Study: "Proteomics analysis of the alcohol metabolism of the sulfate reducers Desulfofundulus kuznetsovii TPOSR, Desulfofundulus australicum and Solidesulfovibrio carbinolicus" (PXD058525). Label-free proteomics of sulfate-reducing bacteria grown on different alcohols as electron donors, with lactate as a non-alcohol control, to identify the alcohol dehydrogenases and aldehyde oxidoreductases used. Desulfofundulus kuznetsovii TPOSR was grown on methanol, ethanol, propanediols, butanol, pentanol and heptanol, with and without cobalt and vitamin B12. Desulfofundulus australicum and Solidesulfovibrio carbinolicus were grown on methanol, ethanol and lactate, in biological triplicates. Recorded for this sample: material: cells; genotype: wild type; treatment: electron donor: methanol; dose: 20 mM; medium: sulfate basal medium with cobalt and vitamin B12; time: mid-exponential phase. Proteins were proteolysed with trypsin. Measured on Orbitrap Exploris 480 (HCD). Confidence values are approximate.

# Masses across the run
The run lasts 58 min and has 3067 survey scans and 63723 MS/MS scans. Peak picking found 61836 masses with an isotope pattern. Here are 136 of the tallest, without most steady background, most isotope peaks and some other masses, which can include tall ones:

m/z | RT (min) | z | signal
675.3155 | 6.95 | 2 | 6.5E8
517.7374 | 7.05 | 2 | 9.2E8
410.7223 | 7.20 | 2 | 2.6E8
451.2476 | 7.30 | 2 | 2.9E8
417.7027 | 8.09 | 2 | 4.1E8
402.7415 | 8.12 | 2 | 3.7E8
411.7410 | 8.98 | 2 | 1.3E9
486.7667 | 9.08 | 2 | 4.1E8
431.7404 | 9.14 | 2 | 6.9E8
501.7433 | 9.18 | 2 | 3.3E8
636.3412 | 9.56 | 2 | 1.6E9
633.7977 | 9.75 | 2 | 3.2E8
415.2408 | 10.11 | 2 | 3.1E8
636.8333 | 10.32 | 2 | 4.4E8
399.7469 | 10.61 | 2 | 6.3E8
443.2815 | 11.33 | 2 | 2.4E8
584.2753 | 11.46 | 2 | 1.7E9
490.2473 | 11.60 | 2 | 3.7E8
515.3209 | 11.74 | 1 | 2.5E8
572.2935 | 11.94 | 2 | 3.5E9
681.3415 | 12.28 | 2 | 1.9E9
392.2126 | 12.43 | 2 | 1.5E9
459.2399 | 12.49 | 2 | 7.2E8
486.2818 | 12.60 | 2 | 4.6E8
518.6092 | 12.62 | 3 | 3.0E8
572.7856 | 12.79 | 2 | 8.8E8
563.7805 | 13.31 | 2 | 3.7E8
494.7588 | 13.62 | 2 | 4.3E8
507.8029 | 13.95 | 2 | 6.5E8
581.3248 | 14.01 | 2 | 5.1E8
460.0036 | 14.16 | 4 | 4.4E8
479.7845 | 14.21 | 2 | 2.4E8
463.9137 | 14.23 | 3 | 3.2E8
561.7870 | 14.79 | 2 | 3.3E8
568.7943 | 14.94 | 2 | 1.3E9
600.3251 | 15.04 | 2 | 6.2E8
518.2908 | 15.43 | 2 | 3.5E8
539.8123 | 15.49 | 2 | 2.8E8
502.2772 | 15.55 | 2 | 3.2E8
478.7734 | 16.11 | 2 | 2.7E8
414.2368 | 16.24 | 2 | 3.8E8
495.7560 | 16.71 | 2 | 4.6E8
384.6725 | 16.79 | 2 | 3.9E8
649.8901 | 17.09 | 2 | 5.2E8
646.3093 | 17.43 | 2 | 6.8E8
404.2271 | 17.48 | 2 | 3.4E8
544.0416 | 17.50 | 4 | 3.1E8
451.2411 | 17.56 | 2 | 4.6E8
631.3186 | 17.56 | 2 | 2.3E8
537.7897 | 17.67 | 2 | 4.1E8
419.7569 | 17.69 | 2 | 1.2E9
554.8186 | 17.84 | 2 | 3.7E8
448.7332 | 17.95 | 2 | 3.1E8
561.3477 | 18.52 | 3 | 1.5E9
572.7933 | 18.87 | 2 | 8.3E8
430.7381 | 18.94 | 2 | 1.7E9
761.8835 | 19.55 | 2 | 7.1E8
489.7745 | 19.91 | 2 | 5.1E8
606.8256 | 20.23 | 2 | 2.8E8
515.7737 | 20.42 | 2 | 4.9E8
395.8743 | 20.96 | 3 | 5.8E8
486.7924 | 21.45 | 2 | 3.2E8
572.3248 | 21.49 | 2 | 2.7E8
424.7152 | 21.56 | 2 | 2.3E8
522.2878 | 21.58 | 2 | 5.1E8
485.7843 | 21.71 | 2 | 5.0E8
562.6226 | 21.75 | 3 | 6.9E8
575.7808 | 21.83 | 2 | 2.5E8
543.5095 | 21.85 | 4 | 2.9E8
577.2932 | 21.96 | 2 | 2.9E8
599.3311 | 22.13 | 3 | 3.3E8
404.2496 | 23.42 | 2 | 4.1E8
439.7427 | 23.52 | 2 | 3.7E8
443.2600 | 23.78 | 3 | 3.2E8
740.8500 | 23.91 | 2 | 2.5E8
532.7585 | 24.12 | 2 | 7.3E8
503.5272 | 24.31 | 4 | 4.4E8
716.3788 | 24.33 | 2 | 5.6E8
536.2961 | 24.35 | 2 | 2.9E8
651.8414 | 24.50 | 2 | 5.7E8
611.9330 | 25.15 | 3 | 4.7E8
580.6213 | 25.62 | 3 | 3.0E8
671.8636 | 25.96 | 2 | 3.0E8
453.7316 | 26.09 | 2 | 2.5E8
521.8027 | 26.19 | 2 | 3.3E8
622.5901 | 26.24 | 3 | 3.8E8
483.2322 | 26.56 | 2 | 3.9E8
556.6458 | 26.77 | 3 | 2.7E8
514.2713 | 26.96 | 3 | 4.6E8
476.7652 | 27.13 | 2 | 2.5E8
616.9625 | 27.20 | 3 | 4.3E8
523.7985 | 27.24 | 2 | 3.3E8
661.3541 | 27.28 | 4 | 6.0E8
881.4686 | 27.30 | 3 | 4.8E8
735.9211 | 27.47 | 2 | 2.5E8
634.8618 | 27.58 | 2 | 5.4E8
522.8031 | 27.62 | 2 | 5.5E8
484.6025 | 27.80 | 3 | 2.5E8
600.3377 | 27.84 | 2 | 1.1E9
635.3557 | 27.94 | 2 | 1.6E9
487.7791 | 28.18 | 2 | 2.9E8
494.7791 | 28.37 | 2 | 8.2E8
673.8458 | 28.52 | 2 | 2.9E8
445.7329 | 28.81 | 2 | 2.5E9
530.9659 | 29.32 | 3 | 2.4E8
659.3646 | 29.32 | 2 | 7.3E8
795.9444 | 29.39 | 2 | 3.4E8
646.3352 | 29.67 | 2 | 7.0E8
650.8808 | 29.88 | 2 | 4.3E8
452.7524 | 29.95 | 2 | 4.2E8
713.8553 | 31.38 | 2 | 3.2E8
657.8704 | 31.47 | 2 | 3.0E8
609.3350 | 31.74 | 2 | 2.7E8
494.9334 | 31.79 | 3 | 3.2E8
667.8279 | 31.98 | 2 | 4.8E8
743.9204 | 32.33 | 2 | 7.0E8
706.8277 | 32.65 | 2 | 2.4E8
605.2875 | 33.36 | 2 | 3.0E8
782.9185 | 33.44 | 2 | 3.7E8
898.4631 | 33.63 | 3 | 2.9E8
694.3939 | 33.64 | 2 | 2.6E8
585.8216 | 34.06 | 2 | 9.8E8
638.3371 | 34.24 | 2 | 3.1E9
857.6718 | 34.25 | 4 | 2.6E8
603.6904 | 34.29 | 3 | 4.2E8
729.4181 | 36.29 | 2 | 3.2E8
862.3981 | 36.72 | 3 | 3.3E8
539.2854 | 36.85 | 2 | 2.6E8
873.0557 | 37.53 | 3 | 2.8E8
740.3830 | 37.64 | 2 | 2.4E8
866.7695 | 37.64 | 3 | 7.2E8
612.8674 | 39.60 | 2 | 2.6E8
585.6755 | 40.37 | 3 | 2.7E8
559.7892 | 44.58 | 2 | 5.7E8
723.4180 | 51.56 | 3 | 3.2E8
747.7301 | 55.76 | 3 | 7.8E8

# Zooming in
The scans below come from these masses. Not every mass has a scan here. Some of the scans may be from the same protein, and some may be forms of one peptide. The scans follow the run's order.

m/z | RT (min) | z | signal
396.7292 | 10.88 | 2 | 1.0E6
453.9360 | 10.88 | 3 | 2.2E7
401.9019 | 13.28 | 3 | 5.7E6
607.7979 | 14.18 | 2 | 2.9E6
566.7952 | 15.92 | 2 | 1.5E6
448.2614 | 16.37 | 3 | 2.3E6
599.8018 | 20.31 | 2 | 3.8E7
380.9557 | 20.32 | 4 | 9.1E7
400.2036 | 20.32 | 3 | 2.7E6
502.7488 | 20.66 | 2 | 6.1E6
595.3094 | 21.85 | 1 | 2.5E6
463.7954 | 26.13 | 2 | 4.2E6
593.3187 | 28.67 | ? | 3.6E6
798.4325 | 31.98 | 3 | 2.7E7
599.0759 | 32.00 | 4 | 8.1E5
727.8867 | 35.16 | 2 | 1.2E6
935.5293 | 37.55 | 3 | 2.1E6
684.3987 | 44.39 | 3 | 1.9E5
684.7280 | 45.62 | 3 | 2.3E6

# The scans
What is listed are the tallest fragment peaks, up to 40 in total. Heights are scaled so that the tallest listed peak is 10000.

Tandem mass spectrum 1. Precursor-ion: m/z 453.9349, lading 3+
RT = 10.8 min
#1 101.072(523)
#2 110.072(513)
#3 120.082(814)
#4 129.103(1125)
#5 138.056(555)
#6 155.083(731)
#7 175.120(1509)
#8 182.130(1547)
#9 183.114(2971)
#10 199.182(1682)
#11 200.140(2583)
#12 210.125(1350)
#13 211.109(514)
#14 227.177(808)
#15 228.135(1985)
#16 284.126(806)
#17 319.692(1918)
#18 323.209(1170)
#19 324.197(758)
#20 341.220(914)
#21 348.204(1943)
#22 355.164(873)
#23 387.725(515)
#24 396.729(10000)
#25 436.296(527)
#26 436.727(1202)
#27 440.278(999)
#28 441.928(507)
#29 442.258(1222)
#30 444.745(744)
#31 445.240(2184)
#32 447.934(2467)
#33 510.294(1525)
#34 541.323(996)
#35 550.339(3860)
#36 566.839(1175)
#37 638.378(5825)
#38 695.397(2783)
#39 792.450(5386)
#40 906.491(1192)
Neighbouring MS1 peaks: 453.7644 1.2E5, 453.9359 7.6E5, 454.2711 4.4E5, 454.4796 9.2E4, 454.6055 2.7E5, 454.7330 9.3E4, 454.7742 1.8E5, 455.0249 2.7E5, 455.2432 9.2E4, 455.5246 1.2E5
Proposed sequence: QVIINPGPTHKR
Estimated probability: 99%
Peak assignments: 175.120: y1 | 440.278: y3 | 541.323: y4 | 638.378: y5 | 319.692: y5 2+ | 695.397: y6 | 348.204: y6 2+ | 792.450: y7 | 396.729: y7 2+ | 906.491: y8 | 510.294: y9 2+ | 566.839: y10 2+ | 228.135: b2 | 341.220: b3 | 387.725: y7-H2O 2+ | 444.745: y8-H2O 2+ | 445.240: y8-NH3 2+ | 210.125: b2-H2O | 211.109: b2-NH3 | 323.209: b3-H2O | 324.197: b3-NH3 | 436.296: b4-H2O | 550.339: b5-H2O | 101.072: a1 | 200.140: a2 | 447.934: precursor-H2O 3+ | 155.083: int(PG) | 199.182: int(II-CO) | 227.177: int(II) | 110.072: H immonium

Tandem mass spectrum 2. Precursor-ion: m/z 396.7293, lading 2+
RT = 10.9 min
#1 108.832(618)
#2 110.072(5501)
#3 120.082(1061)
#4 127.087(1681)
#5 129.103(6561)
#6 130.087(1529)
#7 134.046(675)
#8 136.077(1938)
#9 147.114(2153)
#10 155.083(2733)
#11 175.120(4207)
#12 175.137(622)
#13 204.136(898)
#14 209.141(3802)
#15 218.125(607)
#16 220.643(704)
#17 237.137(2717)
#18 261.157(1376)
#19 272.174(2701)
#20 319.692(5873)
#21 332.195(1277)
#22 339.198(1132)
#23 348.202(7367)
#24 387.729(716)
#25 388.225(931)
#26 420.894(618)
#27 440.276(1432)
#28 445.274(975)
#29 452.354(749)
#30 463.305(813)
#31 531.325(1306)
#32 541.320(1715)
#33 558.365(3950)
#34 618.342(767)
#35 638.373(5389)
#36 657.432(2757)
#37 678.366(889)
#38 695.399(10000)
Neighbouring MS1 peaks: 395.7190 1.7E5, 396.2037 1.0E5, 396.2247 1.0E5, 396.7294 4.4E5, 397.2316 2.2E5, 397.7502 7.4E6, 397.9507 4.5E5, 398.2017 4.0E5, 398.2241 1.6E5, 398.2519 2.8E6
Compared with scan 1, the neutral mass is about 567.34 Da lighter. The two peak together, so the shorter may have broken off the longer in the ion source. The peaks in common include that scan's y1, y3, y4, y5, y5 2+, y6 and y6 2+.
Proposed sequence: PGPTHKR
Estimated probability: 98%
Peak assignments: 175.120: y1 | 440.276: y3 | 541.320: y4 | 638.373: y5 | 319.692: y5 2+ | 695.399: y6 | 348.202: y6 2+ | 155.083: b2 | 618.342: b6 | 678.366: y6-NH3 | 339.198: y6-H2O 2+ | 127.087: a2 | 387.729: precursor-H2O 2+ | 110.072: H immonium

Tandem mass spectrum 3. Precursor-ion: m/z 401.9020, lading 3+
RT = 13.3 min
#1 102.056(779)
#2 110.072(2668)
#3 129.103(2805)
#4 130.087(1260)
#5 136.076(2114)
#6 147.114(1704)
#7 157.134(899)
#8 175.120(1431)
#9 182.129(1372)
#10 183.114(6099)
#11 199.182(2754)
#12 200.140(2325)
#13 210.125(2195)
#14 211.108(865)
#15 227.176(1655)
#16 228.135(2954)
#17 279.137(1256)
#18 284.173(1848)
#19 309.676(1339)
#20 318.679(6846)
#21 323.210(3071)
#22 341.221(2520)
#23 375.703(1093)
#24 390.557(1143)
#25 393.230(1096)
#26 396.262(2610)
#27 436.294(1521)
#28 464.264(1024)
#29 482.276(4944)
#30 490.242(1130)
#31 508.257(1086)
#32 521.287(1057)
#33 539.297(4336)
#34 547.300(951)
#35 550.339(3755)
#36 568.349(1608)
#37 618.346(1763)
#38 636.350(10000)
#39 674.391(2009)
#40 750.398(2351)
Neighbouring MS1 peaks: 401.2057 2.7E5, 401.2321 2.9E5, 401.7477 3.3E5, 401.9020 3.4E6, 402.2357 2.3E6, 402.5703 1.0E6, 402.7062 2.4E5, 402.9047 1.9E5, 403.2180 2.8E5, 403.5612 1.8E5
Relative to scan 1, the neutral mass is about 156.10 Da lighter. Recurring here: that scan's b2 and b3. Moved by the same mass, divided by the ion's charge: that scan's y3 to 284.173 (y2 here), y5 to 482.276 (y4 here), y6 to 539.297 (y5 here), y7 to 636.350 (y6 here), y7 2+ to 318.679 (y6 2+ here).
Proposed sequence: QVIINPGPTHK
Estimated probability: 99%
Peak assignments: 147.114: y1 | 284.173: y2 | 482.276: y4 | 539.297: y5 | 636.350: y6 | 318.679: y6 2+ | 750.398: y7 | 375.703: y7 2+ | 228.135: b2 | 341.221: b3 | 568.349: b5 | 129.103: y1-H2O | 130.087: y1-NH3 | 464.264: y4-H2O | 521.287: y5-H2O | 618.346: y6-H2O | 309.676: y6-H2O 2+ | 210.125: b2-H2O | 211.108: b2-NH3 | 323.210: b3-H2O | 436.294: b4-H2O | 550.339: b5-H2O | 200.140: a2 | 199.182: int(II-CO) | 227.176: int(II) | 490.242: int(PGPTH) | 110.072: H immonium

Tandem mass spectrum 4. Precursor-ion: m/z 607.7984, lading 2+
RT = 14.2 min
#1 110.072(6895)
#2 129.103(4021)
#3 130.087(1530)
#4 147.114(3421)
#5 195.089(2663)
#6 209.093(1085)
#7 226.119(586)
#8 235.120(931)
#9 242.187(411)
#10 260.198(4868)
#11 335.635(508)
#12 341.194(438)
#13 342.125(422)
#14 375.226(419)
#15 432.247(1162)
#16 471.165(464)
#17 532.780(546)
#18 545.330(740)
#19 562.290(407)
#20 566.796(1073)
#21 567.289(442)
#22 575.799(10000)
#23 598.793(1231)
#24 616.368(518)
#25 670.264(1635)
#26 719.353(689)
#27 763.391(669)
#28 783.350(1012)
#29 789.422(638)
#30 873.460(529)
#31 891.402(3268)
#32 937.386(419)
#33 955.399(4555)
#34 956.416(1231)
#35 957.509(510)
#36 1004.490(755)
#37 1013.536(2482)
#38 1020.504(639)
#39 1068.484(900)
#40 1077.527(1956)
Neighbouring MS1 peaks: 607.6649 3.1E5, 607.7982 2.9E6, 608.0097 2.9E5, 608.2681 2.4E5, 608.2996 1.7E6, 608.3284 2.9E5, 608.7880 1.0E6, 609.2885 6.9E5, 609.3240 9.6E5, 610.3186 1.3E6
Proposed sequence: HGM(+15.99)EQALGDLK
Estimated probability: 99%
Peak assignments: 147.114: y1 | 260.198: y2 | 375.226: y3 | 432.247: y4 | 545.330: y5 | 616.368: y6 | 1020.504: y9 | 1077.527: y10 | 195.089: b2 | 342.125: b3 | 471.165: b4 | 670.264: b6 | 335.635: b6 2+ | 783.350: b7 | 955.399: b9 | 1068.484: b10 | 129.103: y1-H2O | 130.087: y1-NH3 | 242.187: y2-H2O | 1013.536: y10-CH4SO | 719.353: b7-CH4SO | 891.402: b9-CH4SO | 937.386: b9-H2O | 1004.490: b10-CH4SO | 575.799: precursor-CH4SO 2+ | 598.793: precursor-H2O 2+ | 110.072: H immonium

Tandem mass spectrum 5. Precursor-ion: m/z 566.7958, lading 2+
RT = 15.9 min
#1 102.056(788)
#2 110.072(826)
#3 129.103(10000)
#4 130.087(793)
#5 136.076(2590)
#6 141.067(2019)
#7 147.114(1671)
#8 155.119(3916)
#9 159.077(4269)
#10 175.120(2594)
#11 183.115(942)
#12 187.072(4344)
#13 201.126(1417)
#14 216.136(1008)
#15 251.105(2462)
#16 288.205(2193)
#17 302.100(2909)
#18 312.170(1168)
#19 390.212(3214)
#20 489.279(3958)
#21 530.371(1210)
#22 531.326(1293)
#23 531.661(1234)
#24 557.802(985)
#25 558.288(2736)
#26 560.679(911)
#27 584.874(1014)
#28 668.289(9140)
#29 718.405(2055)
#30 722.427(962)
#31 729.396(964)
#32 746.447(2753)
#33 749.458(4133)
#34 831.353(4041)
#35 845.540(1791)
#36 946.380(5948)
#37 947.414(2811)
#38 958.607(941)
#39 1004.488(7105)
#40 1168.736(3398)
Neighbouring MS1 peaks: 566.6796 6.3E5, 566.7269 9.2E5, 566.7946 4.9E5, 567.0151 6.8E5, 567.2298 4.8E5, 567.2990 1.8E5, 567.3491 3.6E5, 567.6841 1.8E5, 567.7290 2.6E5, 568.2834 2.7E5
Proposed sequence: KGGGDAMVELR
Estimated probability: 90%
Peak assignments: 175.120: y1 | 288.205: y2 | 718.405: y6 | 1004.488: y10 | 558.288: precursor-NH3 2+ | 102.056: E immonium

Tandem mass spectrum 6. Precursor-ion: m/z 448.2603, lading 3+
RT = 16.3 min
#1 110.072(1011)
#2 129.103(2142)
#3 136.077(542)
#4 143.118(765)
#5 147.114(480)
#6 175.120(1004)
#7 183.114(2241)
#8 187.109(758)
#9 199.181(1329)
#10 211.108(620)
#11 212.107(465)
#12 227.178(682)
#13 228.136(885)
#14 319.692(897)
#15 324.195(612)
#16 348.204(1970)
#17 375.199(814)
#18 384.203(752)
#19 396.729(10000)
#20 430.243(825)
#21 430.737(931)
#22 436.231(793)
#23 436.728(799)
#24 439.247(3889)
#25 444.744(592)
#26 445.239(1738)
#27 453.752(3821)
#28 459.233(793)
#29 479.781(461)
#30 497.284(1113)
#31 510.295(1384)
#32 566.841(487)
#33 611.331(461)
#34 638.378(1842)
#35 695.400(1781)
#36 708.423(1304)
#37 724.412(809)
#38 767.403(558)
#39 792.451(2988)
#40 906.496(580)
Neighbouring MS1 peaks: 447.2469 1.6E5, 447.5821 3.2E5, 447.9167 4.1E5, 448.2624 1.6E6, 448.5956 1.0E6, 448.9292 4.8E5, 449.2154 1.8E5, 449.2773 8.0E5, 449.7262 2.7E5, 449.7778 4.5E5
Relative to scan 1, the neutral mass is about 17.02 Da lighter. The peaks in common include scan 1's y5 2+, y6, y6 2+, y7, y7 2+, y8, y9 2+ and y10 2+. Moved by the same mass: that scan's b2 to 211.108, b3 to 324.195.
Proposed sequence: (-17.03)-QVIINPGPTHKR
Estimated probability: 99%
Peak assignments: 175.120: y1 | 638.378: y5 | 319.692: y5 2+ | 695.400: y6 | 348.204: y6 2+ | 792.451: y7 | 396.729: y7 2+ | 906.496: y8 | 453.752: y8 2+ | 510.295: y9 2+ | 566.841: y10 2+ | 211.108: b2 | 324.195: b3 | 444.744: y8-H2O 2+ | 445.239: y8-NH3 2+ | 183.114: a2 | 199.181: int(II-CO) | 227.178: int(II) | 228.136: int(IN) | 110.072: H immonium

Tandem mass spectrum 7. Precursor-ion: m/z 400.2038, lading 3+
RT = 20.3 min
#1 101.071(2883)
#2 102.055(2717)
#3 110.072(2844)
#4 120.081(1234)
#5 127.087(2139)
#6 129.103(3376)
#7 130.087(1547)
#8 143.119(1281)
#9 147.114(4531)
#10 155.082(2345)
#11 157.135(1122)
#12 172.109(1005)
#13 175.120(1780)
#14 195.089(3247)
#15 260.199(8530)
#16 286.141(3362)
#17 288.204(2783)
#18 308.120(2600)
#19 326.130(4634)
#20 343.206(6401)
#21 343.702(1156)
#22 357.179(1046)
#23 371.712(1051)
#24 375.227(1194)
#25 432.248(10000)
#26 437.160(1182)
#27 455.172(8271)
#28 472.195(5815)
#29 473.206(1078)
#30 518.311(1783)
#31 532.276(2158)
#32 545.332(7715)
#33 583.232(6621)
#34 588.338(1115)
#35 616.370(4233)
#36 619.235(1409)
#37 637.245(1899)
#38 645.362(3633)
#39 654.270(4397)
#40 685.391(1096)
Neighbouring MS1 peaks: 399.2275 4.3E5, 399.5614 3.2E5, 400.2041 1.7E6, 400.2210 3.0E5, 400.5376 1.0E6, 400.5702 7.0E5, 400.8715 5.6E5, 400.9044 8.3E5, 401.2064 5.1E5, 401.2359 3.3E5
Relative to scan 4, this peptide measures about 15.99 Da lighter. Recurring here: scan 4's b2, y1, y2, y3, y4, y5 and y6. Moved by the same mass: that scan's b3 to 326.130, b4 to 455.172, b6 to 654.270.
Proposed sequence: HGMEQALGDLK
Estimated probability: 99%
Peak assignments: 147.114: y1 | 260.199: y2 | 375.227: y3 | 432.248: y4 | 545.332: y5 | 616.370: y6 | 195.089: b2 | 326.130: b3 | 455.172: b4 | 583.232: b5 | 654.270: b6 | 129.103: y1-H2O | 130.087: y1-NH3 | 308.120: b3-H2O | 437.160: b4-H2O | 637.245: b6-NH3 | 286.141: int(LGD) | 357.179: int(ALGD) | 101.071: Q immonium | 102.055: E immonium | 110.072: H immonium

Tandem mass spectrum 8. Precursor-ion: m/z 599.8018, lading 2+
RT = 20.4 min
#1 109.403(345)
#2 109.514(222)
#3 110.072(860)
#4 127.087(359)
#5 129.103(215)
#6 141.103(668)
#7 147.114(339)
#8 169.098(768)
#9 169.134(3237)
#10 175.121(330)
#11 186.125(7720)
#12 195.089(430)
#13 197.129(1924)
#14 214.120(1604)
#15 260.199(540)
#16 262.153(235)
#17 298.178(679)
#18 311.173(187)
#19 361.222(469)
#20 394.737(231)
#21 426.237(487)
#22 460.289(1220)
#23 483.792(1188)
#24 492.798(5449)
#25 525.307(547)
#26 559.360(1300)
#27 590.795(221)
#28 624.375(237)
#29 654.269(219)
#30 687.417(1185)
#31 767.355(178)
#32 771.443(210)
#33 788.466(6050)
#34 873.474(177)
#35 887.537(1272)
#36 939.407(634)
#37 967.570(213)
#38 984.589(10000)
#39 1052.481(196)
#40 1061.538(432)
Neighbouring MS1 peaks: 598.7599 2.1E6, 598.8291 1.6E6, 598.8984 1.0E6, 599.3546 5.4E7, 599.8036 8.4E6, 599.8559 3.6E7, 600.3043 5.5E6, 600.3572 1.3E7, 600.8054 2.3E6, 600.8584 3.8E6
The same neutral mass as scan 7, in a different charge state and at about the same time. Shared peaks include that scan's b2, b6, y1 and y2.
Proposed sequence: HGMEQALGDLK
Estimated probability: 90%
Peak assignments: 147.114: y1 | 260.199: y2 | 873.474: y8 | 1061.538: y10 | 195.089: b2 | 654.269: b6 | 767.355: b7 | 939.407: b9 | 1052.481: b10 | 129.103: y1-H2O | 590.795: precursor-H2O 2+ | 110.072: H immonium
Probably co-isolated: NVPVTQVVVSR, charge 2, m/z 599.36; its peaks: 175.121: y1 | 214.120: b2 | 262.153: y2 | 311.173: b3 | 361.222: y3 | 460.289: y4 | 559.360: y5 | 687.417: y6 | 788.466: y7 | 887.537: y8 | 984.589: y9

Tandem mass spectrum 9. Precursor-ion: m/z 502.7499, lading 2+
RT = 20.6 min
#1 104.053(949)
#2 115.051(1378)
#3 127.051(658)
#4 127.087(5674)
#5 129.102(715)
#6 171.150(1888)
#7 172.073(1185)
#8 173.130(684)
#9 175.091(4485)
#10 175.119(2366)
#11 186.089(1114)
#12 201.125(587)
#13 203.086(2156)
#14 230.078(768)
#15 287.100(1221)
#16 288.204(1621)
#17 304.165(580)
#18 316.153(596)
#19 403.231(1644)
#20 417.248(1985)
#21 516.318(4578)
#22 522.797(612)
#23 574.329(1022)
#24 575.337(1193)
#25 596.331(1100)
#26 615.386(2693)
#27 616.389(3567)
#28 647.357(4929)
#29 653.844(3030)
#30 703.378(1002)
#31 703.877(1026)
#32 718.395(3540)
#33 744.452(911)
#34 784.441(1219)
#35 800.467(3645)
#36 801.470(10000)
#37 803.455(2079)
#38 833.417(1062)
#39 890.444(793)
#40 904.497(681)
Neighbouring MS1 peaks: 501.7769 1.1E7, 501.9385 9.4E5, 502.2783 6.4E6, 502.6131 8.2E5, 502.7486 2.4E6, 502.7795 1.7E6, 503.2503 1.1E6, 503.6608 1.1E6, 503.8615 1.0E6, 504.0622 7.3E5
Against scan 5, this peptide measures about 128.09 Da lighter. The peaks in common include scan 5's y1, y2 and y6.
Proposed sequence: GGGDAMVELR
Estimated probability: 99%
Peak assignments: 175.119: y1 | 288.204: y2 | 417.248: y3 | 516.318: y4 | 647.357: y5 | 718.395: y6 | 833.417: y7 | 890.444: y8 | 115.051: b2 | 172.073: b3 | 287.100: b4 | 230.078: int(GGD) | 104.053: M immonium

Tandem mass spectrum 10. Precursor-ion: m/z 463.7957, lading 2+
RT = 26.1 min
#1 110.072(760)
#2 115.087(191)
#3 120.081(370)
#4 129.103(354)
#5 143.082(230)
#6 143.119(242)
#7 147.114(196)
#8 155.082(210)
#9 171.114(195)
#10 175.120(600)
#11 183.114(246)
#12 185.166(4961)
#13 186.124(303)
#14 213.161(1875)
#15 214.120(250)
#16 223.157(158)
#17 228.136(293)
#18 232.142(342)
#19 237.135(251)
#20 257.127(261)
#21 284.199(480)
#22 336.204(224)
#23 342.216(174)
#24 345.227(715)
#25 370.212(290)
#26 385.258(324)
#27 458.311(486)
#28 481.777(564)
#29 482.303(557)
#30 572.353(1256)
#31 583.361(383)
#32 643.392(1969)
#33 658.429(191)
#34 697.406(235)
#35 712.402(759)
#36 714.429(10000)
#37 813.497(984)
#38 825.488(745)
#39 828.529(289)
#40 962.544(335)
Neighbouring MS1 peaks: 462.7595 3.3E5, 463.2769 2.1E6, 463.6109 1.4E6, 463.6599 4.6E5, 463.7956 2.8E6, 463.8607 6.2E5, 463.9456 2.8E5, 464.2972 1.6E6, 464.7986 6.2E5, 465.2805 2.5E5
Proposed sequence: LVAANILGR
Estimated probability: 99%
Peak assignments: 175.120: y1 | 232.142: y2 | 345.227: y3 | 458.311: y4 | 572.353: y5 | 643.392: y6 | 714.429: y7 | 813.497: y8 | 213.161: b2 | 284.199: b3 | 697.406: y7-NH3 | 185.166: a2 | 115.087: int(AA-CO) | 143.082: int(AA) | 143.119: int(VA-CO) | 171.114: int(VA) | 228.136: int(NI) | 257.127: int(AAN) | 370.212: int(AANI)

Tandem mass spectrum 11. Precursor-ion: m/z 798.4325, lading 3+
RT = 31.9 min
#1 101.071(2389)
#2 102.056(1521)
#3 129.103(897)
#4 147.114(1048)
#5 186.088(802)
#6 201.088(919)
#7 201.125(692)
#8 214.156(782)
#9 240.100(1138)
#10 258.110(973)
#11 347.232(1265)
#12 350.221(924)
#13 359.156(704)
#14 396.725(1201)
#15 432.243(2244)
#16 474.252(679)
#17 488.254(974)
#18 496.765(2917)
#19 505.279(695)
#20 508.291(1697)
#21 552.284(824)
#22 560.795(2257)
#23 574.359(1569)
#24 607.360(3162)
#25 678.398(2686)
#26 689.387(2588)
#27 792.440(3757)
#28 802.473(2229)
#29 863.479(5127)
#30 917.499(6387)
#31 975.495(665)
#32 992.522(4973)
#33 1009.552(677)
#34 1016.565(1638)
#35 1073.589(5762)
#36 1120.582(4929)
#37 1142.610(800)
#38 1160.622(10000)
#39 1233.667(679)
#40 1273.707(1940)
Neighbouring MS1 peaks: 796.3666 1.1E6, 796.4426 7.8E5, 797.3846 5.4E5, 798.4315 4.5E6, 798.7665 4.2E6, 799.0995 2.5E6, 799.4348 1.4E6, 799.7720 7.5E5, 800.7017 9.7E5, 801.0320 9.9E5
Proposed sequence: VLHSAVANAEQISGVDIDNLTVK
Estimated probability: 99%
Peak assignments: 147.114: y1 | 347.232: y3 | 574.359: y5 | 689.387: y6 | 802.473: y7 | 917.499: y8 | 1016.565: y9 | 1073.589: y10 | 1160.622: y11 | 1273.707: y12 | 350.221: b3 | 508.291: b5 | 607.360: b6 | 678.398: b7 | 792.440: b8 | 396.725: b8 2+ | 863.479: b9 | 432.243: b9 2+ | 992.522: b10 | 496.765: b10 2+ | 1120.582: b11 | 560.795: b11 2+ | 1233.667: b12 | 129.103: y1-H2O | 1142.610: y11-H2O | 975.495: b10-NH3 | 488.254: b10-NH3 2+ | 552.284: b11-NH3 2+ | 186.088: int(AN) | 201.088: int(AE) | 201.125: int(IS) | 240.100: int(EQ-H2O) | 258.110: int(EQ) | 359.156: int(SGVD) | 101.071: Q immonium | 102.056: E immonium

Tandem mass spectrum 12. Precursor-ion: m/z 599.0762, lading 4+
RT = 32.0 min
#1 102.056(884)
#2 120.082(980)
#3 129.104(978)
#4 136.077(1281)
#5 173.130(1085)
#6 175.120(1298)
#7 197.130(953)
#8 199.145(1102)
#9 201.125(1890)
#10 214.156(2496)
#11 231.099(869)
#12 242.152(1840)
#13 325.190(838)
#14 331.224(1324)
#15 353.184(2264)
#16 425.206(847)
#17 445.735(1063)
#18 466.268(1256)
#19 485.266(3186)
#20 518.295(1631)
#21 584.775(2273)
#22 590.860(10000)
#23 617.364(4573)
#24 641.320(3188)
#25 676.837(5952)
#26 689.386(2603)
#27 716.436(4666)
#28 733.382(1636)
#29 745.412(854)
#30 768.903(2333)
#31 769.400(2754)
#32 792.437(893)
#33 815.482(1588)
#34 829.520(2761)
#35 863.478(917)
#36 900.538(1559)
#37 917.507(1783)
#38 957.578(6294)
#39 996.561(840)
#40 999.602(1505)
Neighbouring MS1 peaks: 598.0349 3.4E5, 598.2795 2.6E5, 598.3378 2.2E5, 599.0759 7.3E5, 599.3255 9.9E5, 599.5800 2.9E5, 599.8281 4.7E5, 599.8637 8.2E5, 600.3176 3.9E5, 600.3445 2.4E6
Same neutral mass as scan 11, at another charge and at about the same time. Shared peaks include that scan's b8, b9, y6 and y8.
Proposed sequence: VLHSAVANAEQISGVDIDNLTVK
Estimated probability: 60%
Other candidates: none of these, probability 40%
Peak assignments: 689.386: y6 | 917.507: y8 | 792.437: b8 | 863.478: b9 | 129.104: y1-H2O | 102.056: E immonium
Probably co-isolated: QLGALVVTELR, charge 2, m/z 599.87; its peaks: 175.120: y1 | 242.152: b2 | 518.295: y4 | 617.364: y5 | 829.520: y7 | 957.578: y9

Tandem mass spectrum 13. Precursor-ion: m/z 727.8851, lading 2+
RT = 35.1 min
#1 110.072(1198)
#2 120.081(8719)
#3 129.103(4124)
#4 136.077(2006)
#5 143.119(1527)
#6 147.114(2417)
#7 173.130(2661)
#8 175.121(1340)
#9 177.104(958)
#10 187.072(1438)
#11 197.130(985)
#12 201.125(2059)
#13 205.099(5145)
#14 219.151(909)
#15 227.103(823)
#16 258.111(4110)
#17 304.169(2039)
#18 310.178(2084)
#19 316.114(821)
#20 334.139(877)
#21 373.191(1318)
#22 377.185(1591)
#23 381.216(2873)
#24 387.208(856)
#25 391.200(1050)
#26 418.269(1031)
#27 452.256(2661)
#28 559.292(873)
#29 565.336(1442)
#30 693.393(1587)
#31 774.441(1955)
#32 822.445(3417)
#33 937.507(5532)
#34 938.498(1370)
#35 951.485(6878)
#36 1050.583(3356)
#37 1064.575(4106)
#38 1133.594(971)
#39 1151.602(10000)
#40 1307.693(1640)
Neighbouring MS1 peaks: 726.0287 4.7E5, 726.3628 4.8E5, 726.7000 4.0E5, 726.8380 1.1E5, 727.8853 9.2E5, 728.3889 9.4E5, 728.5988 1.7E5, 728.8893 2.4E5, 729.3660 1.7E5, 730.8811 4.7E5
Proposed sequence: FGVSLEEQLAAYK
Estimated probability: 99%
Peak assignments: 147.114: y1 | 310.178: y2 | 381.216: y3 | 452.256: y4 | 565.336: y5 | 693.393: y6 | 822.445: y7 | 951.485: y8 | 1064.575: y9 | 1151.602: y10 | 1307.693: y12 | 205.099: b2 | 304.169: b3 | 391.200: b4 | 129.103: y1-H2O | 1133.594: y10-H2O | 373.191: b4-H2O | 177.104: a2 | 173.130: int(SL-CO) | 201.125: int(SL) | 258.111: int(EQ) | 120.081: F immonium | 136.077: Y immonium

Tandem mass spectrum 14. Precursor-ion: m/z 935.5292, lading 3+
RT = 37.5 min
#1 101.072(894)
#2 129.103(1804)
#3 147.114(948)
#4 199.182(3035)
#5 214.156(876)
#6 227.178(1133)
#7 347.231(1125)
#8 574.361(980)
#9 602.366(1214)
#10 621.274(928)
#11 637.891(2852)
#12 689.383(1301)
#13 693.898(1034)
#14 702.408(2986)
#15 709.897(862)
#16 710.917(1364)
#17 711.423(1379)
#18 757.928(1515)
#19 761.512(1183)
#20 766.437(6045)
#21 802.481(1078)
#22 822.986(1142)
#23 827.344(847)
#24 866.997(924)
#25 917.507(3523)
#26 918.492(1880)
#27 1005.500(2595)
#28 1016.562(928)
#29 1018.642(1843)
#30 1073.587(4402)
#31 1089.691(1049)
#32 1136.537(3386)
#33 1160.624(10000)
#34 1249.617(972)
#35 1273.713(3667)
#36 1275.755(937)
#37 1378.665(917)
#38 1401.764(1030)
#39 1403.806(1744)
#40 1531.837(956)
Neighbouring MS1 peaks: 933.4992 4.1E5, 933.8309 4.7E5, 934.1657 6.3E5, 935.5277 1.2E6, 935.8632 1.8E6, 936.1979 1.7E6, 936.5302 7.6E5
Relative to scan 11, the neutral mass is about 411.29 Da heavier. The peaks in common include that scan's y5, y6, y7, y8, y9, y10, y11 and y12. Moved by the same mass, divided by the ion's charge: scan 11's b3 to 761.512 (b7 here), b6 to 1018.642 (b10 here), b7 to 1089.691 (b11 here), b8 2+ to 602.366 (b12 2+ here), b9 2+ to 637.891 (b13 2+ here).
Proposed sequence: IIGKVLHSAVANAEQISGVDIDNLTVK
Estimated probability: 99%
Peak assignments: 147.114: y1 | 347.231: y3 | 574.361: y5 | 689.383: y6 | 802.481: y7 | 917.507: y8 | 1016.562: y9 | 1073.587: y10 | 1160.624: y11 | 1273.713: y12 | 1401.764: y13 | 227.178: b2 | 761.512: b7 | 1018.642: b10 | 1089.691: b11 | 602.366: b12 2+ | 637.891: b13 2+ | 1403.806: b14 | 702.408: b14 2+ | 1531.837: b15 | 766.437: b15 2+ | 822.986: b16 2+ | 129.103: y1-H2O | 693.898: b14-NH3 2+ | 757.928: b15-NH3 2+ | 199.182: a2 | 101.072: Q immonium
Probably co-isolated: FAAMAEIMGENTAGLSTR, charge 2, m/z 935.45; its peaks: 621.274: b6 | 1005.500: y10 | 1136.537: y11 | 1378.665: y13

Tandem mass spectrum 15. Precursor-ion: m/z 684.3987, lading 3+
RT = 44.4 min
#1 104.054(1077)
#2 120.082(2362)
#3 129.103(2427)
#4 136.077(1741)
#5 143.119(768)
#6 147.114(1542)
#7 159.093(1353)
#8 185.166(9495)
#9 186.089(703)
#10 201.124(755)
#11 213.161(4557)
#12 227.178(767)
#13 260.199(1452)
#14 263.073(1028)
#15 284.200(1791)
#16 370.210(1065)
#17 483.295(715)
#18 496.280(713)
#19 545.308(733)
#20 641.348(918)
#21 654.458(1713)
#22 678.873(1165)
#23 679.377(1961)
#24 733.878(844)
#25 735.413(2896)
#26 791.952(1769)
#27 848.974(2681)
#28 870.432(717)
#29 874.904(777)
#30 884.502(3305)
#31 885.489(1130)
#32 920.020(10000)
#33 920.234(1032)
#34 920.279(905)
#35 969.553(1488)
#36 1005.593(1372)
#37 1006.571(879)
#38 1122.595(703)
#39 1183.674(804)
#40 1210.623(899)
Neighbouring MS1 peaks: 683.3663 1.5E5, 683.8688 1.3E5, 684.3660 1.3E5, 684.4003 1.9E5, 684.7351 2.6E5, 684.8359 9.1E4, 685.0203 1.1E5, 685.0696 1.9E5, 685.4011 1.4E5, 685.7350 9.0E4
Proposed sequence: LVAANILGRPVEEAMNILK
Estimated probability: 99%
Peak assignments: 147.114: y1 | 260.199: y2 | 678.873: y12 2+ | 735.413: y13 2+ | 791.952: y14 2+ | 848.974: y15 2+ | 884.502: y16 2+ | 920.020: y17 2+ | 969.553: y18 2+ | 213.161: b2 | 284.200: b3 | 129.103: y1-H2O | 185.166: a2 | 186.089: int(AN) | 227.178: int(IL) | 370.210: int(AANI) | 104.054: M immonium

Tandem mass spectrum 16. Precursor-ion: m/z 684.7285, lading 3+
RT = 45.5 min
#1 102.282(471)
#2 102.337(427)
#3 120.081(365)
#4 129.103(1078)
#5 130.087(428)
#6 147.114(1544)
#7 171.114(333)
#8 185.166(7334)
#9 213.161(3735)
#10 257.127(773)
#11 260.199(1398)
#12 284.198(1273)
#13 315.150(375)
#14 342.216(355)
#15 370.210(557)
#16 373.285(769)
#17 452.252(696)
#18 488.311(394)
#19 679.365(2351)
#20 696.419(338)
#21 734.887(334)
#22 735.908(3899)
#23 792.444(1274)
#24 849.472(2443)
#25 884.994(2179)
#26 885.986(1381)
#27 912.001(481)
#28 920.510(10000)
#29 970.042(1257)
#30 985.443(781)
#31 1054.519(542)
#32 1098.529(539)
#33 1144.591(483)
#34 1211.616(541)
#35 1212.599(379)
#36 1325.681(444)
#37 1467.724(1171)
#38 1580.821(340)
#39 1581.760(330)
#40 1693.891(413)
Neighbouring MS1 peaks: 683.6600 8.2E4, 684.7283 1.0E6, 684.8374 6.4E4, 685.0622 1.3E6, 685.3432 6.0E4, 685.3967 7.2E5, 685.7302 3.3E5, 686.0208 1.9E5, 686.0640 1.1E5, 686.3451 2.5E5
Against scan 15, this peptide measures about 0.99 Da heavier. The peaks in common include scan 15's b2, b3, y1 and y2. Shifted by that mass, divided by the ion's charge: scan 15's y12 2+ to 679.365, y13 2+ to 735.908, y14 2+ to 792.444, y15 2+ to 849.472, y16 2+ to 884.994.
Proposed sequence: LVAANILGRPVEEAMN(+0.98)ILK
Estimated probability: 98%
Peak assignments: 147.114: y1 | 260.199: y2 | 373.285: y3 | 488.311: y4 | 1144.591: y10 | 679.365: y12 2+ | 735.908: y13 2+ | 792.444: y14 2+ | 849.472: y15 2+ | 884.994: y16 2+ | 920.510: y17 2+ | 970.042: y18 2+ | 213.161: b2 | 284.198: b3 | 129.103: y1-H2O | 130.087: y1-NH3 | 912.001: y17-NH3 2+ | 452.252: b5-NH3 | 185.166: a2 | 171.114: int(VA) | 257.127: int(AAN) | 370.210: int(AANI)

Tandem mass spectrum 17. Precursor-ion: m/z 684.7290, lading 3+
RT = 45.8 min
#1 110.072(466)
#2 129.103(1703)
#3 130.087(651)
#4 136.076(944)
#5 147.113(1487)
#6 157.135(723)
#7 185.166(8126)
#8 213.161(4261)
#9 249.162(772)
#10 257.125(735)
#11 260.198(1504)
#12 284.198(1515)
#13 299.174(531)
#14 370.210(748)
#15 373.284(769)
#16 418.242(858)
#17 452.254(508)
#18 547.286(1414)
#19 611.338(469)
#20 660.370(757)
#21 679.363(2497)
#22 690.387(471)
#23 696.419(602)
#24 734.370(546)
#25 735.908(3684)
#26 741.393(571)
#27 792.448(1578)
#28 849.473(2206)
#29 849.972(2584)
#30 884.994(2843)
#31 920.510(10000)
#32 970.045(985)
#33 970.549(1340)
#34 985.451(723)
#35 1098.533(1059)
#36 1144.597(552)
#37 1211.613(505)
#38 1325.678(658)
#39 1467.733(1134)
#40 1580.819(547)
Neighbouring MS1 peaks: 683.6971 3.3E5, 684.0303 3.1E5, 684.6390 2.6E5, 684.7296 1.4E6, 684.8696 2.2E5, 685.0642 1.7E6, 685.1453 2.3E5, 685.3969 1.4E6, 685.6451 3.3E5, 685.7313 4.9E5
The same precursor as scan 16 and at about the same time. Shared peaks include scan 16's y10, y12 2+, y13 2+, y14 2+, y15 2+, y16 2+, y17 2+ and y18 2+.
Proposed sequence: LVAANILGRPVEEAMN(+0.98)ILK
Estimated probability: 95%
Peak assignments: 147.113: y1 | 260.198: y2 | 373.284: y3 | 690.387: y6 | 1144.597: y10 | 679.363: y12 2+ | 735.908: y13 2+ | 792.448: y14 2+ | 849.473: y15 2+ | 884.994: y16 2+ | 920.510: y17 2+ | 970.045: y18 2+ | 213.161: b2 | 284.198: b3 | 129.103: y1-H2O | 130.087: y1-NH3 | 452.254: b5-NH3 | 185.166: a2 | 257.125: int(AAN) | 299.174: int(ANI) | 370.210: int(AANI) | 849.972: y15 2+ isotope | 970.549: y18 2+ isotope

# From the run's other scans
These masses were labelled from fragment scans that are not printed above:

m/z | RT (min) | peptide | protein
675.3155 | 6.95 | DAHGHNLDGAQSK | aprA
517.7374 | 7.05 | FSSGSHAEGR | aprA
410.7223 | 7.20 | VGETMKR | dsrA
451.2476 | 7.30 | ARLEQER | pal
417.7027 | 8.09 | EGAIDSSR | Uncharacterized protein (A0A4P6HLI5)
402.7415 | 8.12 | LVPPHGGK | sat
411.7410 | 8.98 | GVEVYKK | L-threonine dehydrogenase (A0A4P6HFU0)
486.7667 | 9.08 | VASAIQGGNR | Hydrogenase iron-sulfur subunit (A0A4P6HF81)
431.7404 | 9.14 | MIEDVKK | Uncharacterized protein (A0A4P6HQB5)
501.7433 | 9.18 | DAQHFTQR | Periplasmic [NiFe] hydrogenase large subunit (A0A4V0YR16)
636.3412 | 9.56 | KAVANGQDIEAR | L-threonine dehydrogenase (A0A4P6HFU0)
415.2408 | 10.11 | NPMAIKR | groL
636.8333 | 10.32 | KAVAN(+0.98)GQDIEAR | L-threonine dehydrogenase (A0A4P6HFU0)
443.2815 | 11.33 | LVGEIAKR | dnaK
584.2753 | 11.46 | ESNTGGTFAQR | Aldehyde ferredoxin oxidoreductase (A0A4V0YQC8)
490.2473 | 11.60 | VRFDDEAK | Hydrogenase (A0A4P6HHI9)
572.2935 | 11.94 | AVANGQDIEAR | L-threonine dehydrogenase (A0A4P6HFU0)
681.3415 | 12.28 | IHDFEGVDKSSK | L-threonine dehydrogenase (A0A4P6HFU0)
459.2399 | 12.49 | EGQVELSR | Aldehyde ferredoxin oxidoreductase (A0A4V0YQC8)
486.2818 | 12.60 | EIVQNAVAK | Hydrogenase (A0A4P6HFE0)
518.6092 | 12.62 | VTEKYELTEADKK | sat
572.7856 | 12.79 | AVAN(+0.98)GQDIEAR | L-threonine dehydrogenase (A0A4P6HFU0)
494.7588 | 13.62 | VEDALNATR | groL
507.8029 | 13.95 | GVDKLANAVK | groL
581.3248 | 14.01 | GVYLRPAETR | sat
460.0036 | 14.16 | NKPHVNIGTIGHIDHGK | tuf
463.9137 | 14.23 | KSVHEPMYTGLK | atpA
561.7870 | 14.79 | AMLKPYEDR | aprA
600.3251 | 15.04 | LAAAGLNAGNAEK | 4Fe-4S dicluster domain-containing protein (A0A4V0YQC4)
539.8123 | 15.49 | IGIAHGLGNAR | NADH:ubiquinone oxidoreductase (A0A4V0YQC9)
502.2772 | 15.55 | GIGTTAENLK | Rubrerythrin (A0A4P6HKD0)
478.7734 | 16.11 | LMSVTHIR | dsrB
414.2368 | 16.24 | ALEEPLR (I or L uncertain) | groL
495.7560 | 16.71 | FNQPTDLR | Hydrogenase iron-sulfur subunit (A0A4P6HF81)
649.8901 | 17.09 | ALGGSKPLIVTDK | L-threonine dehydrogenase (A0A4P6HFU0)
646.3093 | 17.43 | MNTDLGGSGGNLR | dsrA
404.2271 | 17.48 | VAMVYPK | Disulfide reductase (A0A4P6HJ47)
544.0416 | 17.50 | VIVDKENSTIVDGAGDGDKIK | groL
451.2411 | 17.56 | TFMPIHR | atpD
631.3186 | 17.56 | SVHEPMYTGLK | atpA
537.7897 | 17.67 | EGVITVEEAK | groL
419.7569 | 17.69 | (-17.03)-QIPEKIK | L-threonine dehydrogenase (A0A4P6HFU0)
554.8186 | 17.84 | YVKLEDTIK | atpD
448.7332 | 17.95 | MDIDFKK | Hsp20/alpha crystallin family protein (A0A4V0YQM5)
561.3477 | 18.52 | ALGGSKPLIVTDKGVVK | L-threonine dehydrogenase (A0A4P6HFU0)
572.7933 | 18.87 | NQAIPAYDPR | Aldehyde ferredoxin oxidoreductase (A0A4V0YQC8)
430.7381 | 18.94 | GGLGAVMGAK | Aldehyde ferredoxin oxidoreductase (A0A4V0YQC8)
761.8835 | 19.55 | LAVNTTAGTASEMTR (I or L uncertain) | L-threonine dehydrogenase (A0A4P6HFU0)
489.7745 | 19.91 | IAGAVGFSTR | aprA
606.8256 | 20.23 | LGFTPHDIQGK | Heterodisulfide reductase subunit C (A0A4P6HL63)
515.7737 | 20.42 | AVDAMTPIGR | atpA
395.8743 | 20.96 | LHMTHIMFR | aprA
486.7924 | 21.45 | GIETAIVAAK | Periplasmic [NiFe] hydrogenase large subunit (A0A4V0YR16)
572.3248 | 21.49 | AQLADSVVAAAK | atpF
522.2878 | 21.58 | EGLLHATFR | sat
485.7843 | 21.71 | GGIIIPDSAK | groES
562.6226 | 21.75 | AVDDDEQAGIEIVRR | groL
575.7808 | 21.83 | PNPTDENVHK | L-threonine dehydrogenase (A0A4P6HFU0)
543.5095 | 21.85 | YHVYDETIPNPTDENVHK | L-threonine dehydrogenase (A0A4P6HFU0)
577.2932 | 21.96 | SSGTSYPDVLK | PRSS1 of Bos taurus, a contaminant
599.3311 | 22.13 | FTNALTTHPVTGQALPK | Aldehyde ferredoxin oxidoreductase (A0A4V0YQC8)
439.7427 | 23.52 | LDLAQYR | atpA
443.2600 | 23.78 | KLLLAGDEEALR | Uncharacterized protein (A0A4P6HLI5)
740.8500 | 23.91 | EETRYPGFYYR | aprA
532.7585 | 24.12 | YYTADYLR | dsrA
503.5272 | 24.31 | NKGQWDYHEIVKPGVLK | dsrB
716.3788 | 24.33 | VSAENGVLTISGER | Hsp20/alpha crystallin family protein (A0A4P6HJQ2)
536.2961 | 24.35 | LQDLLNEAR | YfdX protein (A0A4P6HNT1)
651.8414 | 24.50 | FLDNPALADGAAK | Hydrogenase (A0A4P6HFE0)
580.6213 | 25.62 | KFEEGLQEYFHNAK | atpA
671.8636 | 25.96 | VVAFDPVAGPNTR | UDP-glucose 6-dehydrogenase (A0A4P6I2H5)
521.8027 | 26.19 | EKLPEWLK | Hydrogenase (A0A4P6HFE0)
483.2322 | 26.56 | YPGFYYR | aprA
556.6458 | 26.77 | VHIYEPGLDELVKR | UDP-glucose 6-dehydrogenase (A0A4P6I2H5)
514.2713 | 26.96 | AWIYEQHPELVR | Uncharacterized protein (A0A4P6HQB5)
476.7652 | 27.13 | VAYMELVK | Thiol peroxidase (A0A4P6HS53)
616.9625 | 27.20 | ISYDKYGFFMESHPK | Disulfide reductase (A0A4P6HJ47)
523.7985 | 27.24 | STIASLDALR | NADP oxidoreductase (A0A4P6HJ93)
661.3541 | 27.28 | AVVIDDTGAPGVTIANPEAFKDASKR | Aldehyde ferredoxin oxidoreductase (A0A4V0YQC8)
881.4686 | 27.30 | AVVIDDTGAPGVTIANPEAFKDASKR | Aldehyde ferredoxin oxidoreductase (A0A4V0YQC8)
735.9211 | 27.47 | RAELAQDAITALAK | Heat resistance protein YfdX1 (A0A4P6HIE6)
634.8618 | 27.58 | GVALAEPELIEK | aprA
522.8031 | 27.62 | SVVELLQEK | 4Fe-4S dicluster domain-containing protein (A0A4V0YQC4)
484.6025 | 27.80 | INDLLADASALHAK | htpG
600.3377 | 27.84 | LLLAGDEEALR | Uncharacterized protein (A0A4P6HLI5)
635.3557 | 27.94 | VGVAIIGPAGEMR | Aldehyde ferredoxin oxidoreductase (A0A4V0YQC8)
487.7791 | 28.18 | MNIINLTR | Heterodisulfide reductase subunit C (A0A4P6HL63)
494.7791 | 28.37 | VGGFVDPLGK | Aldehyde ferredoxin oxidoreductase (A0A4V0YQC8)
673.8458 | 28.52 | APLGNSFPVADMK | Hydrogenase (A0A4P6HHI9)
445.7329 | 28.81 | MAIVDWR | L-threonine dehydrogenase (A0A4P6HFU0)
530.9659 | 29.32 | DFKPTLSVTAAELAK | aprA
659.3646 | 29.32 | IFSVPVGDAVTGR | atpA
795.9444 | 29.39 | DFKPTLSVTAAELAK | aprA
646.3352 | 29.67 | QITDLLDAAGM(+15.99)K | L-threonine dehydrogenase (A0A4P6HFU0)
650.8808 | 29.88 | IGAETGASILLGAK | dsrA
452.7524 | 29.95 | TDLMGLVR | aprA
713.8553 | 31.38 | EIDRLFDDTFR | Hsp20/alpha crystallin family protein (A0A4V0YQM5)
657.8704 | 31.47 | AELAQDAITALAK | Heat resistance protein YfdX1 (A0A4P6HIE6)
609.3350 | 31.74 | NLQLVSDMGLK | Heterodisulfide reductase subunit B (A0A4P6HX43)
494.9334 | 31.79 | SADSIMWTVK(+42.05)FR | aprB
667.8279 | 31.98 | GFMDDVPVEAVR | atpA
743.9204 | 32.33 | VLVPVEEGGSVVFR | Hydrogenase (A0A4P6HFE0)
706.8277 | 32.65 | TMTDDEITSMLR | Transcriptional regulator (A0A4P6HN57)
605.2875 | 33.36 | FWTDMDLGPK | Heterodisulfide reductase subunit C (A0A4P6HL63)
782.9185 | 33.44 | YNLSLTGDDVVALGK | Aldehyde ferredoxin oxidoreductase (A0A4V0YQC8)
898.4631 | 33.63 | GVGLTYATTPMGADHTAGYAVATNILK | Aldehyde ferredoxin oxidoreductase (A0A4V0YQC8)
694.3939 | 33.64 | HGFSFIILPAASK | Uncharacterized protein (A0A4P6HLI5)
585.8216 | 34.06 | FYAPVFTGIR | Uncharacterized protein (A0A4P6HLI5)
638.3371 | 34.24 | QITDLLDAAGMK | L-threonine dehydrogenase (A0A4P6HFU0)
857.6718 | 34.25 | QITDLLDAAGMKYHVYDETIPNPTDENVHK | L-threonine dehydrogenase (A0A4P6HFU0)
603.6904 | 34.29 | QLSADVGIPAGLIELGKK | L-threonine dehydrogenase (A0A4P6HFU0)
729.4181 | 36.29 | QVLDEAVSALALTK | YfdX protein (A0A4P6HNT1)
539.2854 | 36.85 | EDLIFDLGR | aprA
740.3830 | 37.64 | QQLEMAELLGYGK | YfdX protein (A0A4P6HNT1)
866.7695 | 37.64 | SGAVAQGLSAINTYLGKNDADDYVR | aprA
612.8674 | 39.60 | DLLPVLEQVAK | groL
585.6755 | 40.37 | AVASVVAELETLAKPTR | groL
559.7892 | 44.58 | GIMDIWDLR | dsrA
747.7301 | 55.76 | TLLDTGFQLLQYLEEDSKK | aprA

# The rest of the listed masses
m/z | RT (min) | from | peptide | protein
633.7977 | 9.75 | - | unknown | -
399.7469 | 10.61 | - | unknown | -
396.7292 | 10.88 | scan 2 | PGPTHKR | rplV
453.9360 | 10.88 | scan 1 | QVIINPGPTHKR | rplV
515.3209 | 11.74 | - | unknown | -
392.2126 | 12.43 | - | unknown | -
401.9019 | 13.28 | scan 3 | QVIINPGPTHK | rplV
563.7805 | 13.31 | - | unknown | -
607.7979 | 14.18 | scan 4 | HGM(+15.99)EQALGDLK | Uncharacterized protein (A0A4P6HQL6)
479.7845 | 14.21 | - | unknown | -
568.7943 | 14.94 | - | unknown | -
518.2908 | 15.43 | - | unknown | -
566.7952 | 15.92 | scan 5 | KGGGDAMVELR | Uncharacterized protein (A0A4P6HQL6)
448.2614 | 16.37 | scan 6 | (-17.03)-QVIINPGPTHKR | rplV
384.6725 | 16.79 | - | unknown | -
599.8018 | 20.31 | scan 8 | HGMEQALGDLK | Uncharacterized protein (A0A4P6HQL6)
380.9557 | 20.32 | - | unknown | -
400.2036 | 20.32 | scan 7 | HGMEQALGDLK | Uncharacterized protein (A0A4P6HQL6)
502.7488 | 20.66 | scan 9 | GGGDAMVELR | Uncharacterized protein (A0A4P6HQL6)
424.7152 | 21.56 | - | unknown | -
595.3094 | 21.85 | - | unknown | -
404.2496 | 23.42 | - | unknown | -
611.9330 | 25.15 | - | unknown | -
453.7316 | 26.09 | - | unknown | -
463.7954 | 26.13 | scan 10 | LVAANILGR | rplV
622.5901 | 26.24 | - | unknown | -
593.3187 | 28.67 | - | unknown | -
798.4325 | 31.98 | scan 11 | VLHSAVANAEQISGVDIDNLTVK | rplV
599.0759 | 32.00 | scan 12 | VLHSAVANAEQISGVDIDNLTVK (uncertain) | rplV, if the peptide is right
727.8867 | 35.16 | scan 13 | FGVSLEEQLAAYK | Uncharacterized protein (A0A4P6HQL6)
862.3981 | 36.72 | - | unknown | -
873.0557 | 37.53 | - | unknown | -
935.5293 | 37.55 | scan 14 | IIGKVLHSAVANAEQISGVDIDNLTVK | rplV
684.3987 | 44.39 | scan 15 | LVAANILGRPVEEAMNILK | rplV
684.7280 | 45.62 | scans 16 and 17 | LVAANILGRPVEEAMN(+0.98)ILK | rplV
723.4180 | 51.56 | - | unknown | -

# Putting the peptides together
- Scans 1, 2, 3, 6, 10, 11, 14, 15, 16 and 17: 7 peptides of Large ribosomal subunit protein uL22 (rplV, A0A4P6HSR6, Solidesulfovibrio carbinolicus). These scans cover residues 19-37 and 46-84 of its 110 residues. Scan 12 may belong here too.
- Scans 4, 5, 7, 8, 9 and 13: 4 peptides of Uncharacterized protein (C3Y92_14985, A0A4P6HQL6, Solidesulfovibrio carbinolicus). These scans cover residues 7-19 and 63-84 of its 94 residues.